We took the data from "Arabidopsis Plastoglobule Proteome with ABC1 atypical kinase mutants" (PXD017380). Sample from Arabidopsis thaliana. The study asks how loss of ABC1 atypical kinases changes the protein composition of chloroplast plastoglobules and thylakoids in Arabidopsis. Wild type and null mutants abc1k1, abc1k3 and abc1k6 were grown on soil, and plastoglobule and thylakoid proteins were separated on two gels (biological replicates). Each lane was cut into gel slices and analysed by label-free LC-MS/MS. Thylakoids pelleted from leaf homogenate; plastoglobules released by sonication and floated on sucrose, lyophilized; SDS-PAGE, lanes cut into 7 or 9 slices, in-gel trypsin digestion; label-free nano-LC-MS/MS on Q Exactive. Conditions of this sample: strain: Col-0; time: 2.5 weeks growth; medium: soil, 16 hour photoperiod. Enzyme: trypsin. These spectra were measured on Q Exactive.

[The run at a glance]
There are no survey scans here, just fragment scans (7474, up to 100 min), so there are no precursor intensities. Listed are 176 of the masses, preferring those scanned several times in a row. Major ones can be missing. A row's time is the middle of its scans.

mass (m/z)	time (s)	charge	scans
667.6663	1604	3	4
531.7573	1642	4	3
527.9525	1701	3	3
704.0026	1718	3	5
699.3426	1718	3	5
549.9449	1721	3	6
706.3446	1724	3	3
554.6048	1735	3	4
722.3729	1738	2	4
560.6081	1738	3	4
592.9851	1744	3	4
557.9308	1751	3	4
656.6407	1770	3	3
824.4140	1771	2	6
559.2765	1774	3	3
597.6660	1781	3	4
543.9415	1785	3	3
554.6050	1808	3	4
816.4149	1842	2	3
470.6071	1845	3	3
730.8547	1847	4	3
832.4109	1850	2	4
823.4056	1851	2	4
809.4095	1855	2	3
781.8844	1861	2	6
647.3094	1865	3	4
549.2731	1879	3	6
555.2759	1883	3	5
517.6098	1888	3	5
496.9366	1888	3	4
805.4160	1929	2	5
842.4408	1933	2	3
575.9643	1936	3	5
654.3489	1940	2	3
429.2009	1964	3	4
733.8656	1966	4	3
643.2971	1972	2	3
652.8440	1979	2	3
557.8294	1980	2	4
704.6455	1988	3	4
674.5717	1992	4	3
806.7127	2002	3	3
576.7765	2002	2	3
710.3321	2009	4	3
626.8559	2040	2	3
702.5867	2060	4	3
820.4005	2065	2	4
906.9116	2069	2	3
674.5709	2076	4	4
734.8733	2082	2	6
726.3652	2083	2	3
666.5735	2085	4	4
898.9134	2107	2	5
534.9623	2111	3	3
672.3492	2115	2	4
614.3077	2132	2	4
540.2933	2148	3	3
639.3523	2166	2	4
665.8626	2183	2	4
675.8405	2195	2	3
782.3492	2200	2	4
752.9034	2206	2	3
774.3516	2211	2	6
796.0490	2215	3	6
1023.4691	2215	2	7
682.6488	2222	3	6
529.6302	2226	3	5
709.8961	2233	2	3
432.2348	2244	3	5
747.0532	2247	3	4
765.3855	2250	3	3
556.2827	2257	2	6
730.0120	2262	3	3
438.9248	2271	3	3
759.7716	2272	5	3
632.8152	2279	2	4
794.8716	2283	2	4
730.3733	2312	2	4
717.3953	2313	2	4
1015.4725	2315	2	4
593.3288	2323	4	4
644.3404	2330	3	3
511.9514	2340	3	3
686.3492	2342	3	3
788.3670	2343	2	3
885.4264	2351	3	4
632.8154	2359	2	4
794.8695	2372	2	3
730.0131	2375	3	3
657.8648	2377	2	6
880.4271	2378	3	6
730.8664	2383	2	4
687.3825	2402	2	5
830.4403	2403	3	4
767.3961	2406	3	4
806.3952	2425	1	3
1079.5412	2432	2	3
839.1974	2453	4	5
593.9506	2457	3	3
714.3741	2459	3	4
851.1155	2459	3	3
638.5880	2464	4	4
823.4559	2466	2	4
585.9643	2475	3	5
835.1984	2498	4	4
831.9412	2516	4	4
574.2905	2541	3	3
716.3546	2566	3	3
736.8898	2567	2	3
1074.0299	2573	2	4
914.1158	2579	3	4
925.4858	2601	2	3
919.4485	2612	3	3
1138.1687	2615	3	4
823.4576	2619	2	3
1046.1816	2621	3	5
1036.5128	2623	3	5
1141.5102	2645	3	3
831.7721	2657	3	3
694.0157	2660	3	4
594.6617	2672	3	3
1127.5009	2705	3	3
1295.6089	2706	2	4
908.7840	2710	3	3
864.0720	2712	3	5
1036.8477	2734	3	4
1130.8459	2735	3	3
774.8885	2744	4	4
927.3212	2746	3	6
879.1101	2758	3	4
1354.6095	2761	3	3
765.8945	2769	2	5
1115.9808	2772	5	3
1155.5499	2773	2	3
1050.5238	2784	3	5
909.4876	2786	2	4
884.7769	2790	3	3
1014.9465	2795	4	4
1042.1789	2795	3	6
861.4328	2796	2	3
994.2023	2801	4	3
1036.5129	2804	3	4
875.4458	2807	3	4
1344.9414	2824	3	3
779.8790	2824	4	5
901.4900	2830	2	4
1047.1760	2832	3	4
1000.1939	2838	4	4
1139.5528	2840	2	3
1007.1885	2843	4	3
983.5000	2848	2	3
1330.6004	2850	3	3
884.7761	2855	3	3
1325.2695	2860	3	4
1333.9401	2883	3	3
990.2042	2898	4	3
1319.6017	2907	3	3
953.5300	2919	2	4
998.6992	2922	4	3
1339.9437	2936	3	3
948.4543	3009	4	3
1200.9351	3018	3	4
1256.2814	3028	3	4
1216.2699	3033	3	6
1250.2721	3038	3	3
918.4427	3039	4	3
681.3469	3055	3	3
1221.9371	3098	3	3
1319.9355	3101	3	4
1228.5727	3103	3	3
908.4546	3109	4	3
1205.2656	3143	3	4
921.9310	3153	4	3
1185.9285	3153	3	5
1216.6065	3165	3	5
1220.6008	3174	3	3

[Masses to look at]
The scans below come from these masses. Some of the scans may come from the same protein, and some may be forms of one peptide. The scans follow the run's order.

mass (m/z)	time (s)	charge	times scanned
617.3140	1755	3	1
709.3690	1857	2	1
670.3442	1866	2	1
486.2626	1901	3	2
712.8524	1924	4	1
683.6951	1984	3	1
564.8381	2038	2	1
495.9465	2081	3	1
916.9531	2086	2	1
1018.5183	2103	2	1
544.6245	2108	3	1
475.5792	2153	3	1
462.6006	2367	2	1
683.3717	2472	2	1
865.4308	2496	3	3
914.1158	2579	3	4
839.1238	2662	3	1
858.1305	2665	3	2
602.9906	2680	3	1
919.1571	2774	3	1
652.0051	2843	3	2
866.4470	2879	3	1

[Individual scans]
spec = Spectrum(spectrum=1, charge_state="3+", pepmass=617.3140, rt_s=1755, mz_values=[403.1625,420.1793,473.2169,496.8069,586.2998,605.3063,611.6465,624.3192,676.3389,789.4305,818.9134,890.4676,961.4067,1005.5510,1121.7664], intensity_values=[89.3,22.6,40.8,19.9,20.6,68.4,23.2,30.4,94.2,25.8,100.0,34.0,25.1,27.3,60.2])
Assignment: QYQALGGGANTIAHGYTK (low)
Ions assigned: y5 605.3063; y6 676.3389; y7 789.4305; y8 890.4676; b3-NH3 403.1625; b4-H2O 473.2169; b5-H2O 586.2998; prec-NH3+++ 611.6465

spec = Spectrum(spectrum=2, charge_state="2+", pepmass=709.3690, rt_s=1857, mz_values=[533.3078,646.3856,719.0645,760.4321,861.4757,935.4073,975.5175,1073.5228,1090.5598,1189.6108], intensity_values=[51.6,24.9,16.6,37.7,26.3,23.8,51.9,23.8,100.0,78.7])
Assignment: VEVDNTNLTVTGR (very high)
Ions assigned: y5 533.3078; y6 646.3856; y7 760.4321; y8 861.4757; y9 975.5175; y11 1189.6108; y10-NH3 1073.5228

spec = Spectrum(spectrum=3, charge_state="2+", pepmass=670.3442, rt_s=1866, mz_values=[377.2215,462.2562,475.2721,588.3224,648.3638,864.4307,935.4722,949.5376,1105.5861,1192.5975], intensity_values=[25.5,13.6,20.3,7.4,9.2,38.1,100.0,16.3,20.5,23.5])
Assignment: FSGIASESVVSEK (very high)
Ions assigned: y4 462.2562; y6 648.3638; y8 864.4307; y9 935.4722; y11 1105.5861; y12 1192.5975

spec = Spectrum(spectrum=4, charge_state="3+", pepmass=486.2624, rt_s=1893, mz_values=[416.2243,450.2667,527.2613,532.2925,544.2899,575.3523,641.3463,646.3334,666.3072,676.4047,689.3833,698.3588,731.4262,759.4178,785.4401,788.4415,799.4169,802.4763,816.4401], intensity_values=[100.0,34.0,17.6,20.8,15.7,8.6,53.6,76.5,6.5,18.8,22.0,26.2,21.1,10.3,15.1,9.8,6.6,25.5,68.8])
Assignment: FRLDNLGPQPGSR (very high)
Ions assigned: y4 416.2243; y5 544.2899; y6 641.3463; y7 698.3588; b4 532.2925; b5 646.3334; b6 759.4178; b7 816.4401; y5-NH3 527.2613; b7-NH3 799.4169; a6 731.4262; a7 788.4415

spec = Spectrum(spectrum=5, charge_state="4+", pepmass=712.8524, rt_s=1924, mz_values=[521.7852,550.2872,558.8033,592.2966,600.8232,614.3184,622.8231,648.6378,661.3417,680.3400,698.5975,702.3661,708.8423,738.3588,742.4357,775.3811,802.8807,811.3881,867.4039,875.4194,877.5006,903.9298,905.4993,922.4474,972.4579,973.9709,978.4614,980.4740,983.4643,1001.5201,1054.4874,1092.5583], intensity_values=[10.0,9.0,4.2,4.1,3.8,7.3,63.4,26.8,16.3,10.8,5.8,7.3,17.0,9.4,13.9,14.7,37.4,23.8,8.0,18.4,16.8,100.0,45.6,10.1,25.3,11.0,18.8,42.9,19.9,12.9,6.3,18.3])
Assignment: RPFELVYHGQFDDSRPSSNSPVTGR (high)
Ions assigned: y10 1001.5201; y12++ 622.8231; y13++ 680.3400; y15++ 811.3881; y16++ 875.4194; y17++ 903.9298; y18++ 972.4579; y18+++ 648.6378; b6 742.4357; b7 905.4993; b8++ 521.7852; b9++ 550.2872; b10++ 614.3184; b13++ 802.8807; a7 877.5006

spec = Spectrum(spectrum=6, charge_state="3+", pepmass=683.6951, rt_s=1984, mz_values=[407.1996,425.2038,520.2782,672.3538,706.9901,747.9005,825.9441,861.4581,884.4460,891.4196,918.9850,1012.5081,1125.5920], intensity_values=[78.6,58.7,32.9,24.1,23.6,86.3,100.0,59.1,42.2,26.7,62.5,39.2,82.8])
Assignment: VNNAGVANALIQHEW[+31.9898]RPK (very low)
Ions assigned: y6 884.4460; y7 1012.5081; y8 1125.5920; y12++ 747.9005; y14++ 825.9441; y15++ 861.4581

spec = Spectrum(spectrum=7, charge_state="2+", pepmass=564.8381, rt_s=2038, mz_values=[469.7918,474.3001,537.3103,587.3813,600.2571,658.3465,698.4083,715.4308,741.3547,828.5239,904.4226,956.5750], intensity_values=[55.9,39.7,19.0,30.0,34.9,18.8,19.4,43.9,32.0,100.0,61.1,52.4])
Assignment: TAQLQLAE[+14.0157]IK (moderate)
Ions assigned: y4 474.3001; y5 587.3813; y6 715.4308; y7 828.5239; y8 956.5750; y6-NH3 698.4083; y8-H2O++ 469.7918

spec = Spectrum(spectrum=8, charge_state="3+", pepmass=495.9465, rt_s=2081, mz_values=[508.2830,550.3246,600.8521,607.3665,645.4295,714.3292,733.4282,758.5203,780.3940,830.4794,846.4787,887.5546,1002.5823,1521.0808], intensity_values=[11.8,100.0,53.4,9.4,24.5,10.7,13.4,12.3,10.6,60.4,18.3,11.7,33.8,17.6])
Assignment: GDITPDELSAVIKK (high)
Ions assigned: y6 645.4295; y7 758.5203; y8 887.5546; y9 1002.5823; y10++ 550.3246; y11++ 600.8521

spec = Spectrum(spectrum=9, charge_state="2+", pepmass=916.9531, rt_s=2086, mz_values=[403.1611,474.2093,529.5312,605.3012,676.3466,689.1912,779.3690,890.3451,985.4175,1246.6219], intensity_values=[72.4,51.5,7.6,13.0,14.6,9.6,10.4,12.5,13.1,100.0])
Assignment: [-17.0265]-QYQALGGGANTIAHGYTK (low)
Ions assigned: y5 605.3012; y6 676.3466; y13 1246.6219; b3 403.1611

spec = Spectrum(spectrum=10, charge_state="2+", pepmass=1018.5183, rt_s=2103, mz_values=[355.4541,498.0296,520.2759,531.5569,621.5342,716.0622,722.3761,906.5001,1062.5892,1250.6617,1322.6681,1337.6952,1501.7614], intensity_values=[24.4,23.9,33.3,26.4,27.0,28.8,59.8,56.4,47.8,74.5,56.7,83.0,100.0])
Assignment: FSVTTYSSTGVAITTTGTNK (high)
Ions assigned: y5 520.2759; y7 722.3761; y9 906.5001; y11 1062.5892; y13 1250.6617; y14 1337.6952

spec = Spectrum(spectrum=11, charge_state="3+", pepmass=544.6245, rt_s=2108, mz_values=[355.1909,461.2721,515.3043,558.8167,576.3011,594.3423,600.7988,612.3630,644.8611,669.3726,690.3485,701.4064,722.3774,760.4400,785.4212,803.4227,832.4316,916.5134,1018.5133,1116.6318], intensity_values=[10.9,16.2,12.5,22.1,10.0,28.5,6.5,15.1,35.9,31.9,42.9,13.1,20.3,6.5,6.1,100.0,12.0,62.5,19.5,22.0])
Assignment: DDLTASLILNDKGEK (very high)
Ions assigned: y4 461.2721; y5 576.3011; y6 690.3485; y7 803.4227; y8 916.5134; y9++ 515.3043; y10 1116.6318; y10++ 558.8167; y11++ 594.3423; y12++ 644.8611; y13++ 701.4064; y7-H2O 785.4212

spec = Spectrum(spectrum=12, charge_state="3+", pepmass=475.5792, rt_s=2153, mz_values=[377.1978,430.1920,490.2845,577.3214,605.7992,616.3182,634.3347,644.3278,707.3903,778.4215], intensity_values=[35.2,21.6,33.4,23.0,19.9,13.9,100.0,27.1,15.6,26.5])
Assignment: TIKDEGFGSLW[+15.9949]R (low)
Ions assigned: y2 377.1978; y3 490.2845; y5 634.3347; y10++ 605.7992; b6 644.3278; y5-H2O 616.3182

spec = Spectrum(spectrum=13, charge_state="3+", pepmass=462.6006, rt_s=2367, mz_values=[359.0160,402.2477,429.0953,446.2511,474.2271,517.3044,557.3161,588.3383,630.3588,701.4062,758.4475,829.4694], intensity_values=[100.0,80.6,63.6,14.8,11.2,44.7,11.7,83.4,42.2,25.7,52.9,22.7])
Assignment: LAAVAMAGLAAEGLK (high)
Ions assigned: y5 517.3044; y6 588.3383; y7 701.4062; y8 758.4475; y9 829.4694; b6 557.3161

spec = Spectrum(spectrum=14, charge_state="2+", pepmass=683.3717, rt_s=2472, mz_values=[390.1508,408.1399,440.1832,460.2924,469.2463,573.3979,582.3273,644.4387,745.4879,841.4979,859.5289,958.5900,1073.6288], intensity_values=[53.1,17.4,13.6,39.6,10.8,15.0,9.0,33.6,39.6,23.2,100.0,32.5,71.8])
Assignment: EYDVNTAISLLK (very high)
Ions assigned: y5 573.3979; y6 644.4387; y7 745.4879; y8 859.5289; y9 958.5900; y10 1073.6288; b3 408.1399

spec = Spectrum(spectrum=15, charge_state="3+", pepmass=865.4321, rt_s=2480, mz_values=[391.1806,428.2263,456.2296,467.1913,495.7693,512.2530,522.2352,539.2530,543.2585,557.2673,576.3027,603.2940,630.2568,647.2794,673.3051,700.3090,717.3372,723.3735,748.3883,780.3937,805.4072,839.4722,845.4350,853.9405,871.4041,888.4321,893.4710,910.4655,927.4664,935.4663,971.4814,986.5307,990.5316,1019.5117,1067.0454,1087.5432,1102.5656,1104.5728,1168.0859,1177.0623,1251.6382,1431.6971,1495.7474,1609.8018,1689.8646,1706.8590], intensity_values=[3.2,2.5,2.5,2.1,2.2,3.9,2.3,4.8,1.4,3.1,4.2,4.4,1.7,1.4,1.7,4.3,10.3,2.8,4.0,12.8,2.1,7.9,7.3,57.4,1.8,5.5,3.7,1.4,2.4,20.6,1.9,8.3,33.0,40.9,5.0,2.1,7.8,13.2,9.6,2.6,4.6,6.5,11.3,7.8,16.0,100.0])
Assignment: GLAGSGNPAYPGGPFFNPLGFGKDEK (very high)
Ions assigned: y3 391.1806; y5 576.3027; y6 723.3735; y7 780.3937; y8 893.4710; y9 990.5316; y9++ 495.7693; y10 1104.5728; y11 1251.6382; y13 1495.7474; y13++ 748.3883; y15 1609.8018; y15++ 805.4072; y16 1706.8590; y16++ 853.9405; y17++ 935.4663; y19++ 1019.5117; y23++ 1177.0623; b7 557.2673; b10 888.4321; b23++ 1102.5656; y10-NH3 1087.5432; b7-H2O 539.2530; b10-NH3 871.4041; internal-PGGPF 456.2296; internal-PAYPGG 543.2585; internal-PFFNP 603.2940

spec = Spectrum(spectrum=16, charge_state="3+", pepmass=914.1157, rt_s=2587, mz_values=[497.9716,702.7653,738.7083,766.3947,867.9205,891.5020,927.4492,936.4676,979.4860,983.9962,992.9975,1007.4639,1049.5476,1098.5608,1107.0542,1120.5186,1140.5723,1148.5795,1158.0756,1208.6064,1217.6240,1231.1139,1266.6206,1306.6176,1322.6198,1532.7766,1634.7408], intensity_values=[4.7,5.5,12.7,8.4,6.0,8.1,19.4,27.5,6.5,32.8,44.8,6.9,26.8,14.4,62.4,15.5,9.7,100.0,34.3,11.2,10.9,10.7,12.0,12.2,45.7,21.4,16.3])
Assignment: GPLNNW[+15.9949]ATHLSDPLHTTIIDTFSSS (very low); alternatively GPLNNWATH[+15.9949]LSDPLHTTIIDTFSSS (very low); alternatively GP[+15.9949]LNNWATHLSDPLHTTIIDTFSSS (very low)
Ions assigned (top candidate): b9 1007.4639; b12 1322.6198; b14 1532.7766; b17++ 936.4676; b18++ 992.9975; b19++ 1049.5476; b20++ 1107.0542; b22++ 1231.1139; b17-H2O++ 927.4492; b18-H2O++ 983.9962; b20-NH3++ 1098.5608; b21-H2O++ 1148.5795

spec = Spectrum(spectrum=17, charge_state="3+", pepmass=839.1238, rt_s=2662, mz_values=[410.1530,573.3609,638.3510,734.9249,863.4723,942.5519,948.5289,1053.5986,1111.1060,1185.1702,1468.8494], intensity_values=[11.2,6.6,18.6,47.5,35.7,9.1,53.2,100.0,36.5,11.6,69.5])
Assignment: FFDPLGLAADPEKTAQLQLAEIK (high)
Ions assigned: y5 573.3609; y8 942.5519; y13 1468.8494; y13++ 734.9249; y16++ 863.4723; y18++ 948.5289; y20++ 1053.5986; y21++ 1111.1060

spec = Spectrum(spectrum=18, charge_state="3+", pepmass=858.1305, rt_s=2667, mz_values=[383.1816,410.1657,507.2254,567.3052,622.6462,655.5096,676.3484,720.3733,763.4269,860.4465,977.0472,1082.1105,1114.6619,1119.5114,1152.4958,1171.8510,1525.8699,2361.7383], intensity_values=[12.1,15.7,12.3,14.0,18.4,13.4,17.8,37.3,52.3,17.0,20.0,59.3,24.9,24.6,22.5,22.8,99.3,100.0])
Assignment: FFDPLGLAADPEK[+57.0215]TAQLQLAEIK (very low); alternatively FFDPLGLAADPE[+57.0215]KTAQLQLAEIK (very low)
Ions assigned (top candidate): y10 1114.6619; y13 1525.8699; y13++ 763.4269; y18++ 977.0472; y20++ 1082.1105; b3 410.1657; b4 507.2254

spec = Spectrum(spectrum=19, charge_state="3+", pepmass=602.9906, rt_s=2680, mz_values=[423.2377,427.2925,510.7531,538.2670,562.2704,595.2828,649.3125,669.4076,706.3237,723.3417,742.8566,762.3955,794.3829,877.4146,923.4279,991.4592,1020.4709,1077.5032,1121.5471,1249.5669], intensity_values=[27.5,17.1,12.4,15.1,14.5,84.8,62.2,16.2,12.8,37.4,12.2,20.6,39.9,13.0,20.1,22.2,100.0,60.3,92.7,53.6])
Assignment: unknown

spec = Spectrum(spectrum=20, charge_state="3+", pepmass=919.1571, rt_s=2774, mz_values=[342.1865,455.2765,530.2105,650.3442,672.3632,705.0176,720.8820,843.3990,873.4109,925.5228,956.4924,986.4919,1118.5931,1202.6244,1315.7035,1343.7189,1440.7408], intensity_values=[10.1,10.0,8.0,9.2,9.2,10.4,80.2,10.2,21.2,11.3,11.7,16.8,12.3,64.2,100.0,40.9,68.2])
Assignment: FVLITVHDYNLPPFILSNGYFTGK (high)
Ions assigned: y8 873.4109; y9 986.4919; y12 1343.7189; y12++ 672.3632; y13 1440.7408; y13++ 720.8820; b8 925.5228; b10 1202.6244; b11 1315.7035

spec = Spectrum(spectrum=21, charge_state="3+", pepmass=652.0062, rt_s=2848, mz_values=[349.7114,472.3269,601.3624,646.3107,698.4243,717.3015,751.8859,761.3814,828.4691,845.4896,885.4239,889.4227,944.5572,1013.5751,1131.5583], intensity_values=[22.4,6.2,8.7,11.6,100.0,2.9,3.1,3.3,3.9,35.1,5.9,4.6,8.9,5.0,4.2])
Assignment: AKRTIQFVDWC[+57.0215]PTGFK (high)
Ions assigned: b6 698.4243; b7 845.4896; b8 944.5572; b12++ 751.8859; b7-NH3 828.4691

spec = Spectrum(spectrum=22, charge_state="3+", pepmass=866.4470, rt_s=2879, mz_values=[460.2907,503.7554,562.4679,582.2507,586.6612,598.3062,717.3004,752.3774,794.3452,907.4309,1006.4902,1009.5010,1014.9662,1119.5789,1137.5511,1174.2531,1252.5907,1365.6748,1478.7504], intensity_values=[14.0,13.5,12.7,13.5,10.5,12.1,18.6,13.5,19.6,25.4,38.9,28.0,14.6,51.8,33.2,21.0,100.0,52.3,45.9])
Assignment: YM[+15.9949]TGLPDIVIILDQQEEYTALR (high)
Ions assigned: y4 460.2907; y8 1009.5010; y9 1137.5511; y10 1252.5907; y11 1365.6748; y12 1478.7504; b7 794.3452; b8 907.4309; b9 1006.4902; b10 1119.5789

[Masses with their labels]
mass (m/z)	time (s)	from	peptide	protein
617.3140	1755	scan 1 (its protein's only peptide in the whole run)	QYQALGGGANTIAHGYTK (uncertain)	PIP1-2, if the peptide is right (rests on one peptide)
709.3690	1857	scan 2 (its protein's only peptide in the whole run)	VEVDNTNLTVTGR	F12K11.19 (Q9SHJ1) (rests on one peptide)
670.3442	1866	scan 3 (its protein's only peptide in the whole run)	FSGIASESVVSEK	SOUL-1 (rests on one peptide)
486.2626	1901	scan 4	FRLDNLGPQPGSR	RPL15
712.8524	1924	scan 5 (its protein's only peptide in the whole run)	RPFELVYHGQFDDSRPSSNSPVTGR	Thioredoxin domain-containing protein (A0A178WFY6) (rests on one peptide)
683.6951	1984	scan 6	VNNAGVANALIQHEW[+31.9898]RPK (only a guess)	VDAC3, if the peptide is right
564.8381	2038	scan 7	TAQLQLAE[+14.0157]IK (uncertain)	LHCB4.1, if the peptide is right
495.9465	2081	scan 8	GDITPDELSAVIKK	Uncharacterized protein (A0A654EUS8)
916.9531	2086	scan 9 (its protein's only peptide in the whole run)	[-17.0265]-QYQALGGGANTIAHGYTK (uncertain)	PIP1-2, if the peptide is right (rests on one peptide)
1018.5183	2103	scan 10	FSVTTYSSTGVAITTTGTNK	VDAC3
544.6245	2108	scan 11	DDLTASLILNDKGEK	VDAC3
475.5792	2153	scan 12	TIKDEGFGSLW[+15.9949]R (only a guess)	AAC1, if the peptide is right
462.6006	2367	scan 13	LAAVAMAGLAAEGLK	hypothetical protein (A0A5S9X0A3)
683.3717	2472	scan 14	EYDVNTAISLLK	RPL1
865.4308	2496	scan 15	GLAGSGNPAYPGGPFFNPLGFGKDEK	LHCA3
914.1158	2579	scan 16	GPLNNW[+15.9949]ATHLSDPLHTTIIDTFSSS (only a guess)	LHCB4.1 (or a close relative), if the peptide is right
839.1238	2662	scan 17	FFDPLGLAADPEKTAQLQLAEIK	LHCB4.1
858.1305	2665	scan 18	FFDPLGLAADPEK[+57.0215]TAQLQLAEIK (only a guess)	LHCB4.1, if the peptide is right
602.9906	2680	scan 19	unlabelled	-
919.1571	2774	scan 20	FVLITVHDYNLPPFILSNGYFTGK	At1g32220
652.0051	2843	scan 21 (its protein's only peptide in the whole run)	AKRTIQFVDWC[+57.0215]PTGFK	TUBA1 (rests on one peptide)
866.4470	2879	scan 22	YM[+15.9949]TGLPDIVIILDQQEEYTALR	rps2

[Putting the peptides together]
- Scans 10 and 11: 2 peptides of Mitochondrial outer membrane protein porin 3 (VDAC3, Q9SMX3). These scans cover residues 29-48 and 167-181 of its 274 residues. Scan 6 may belong here too.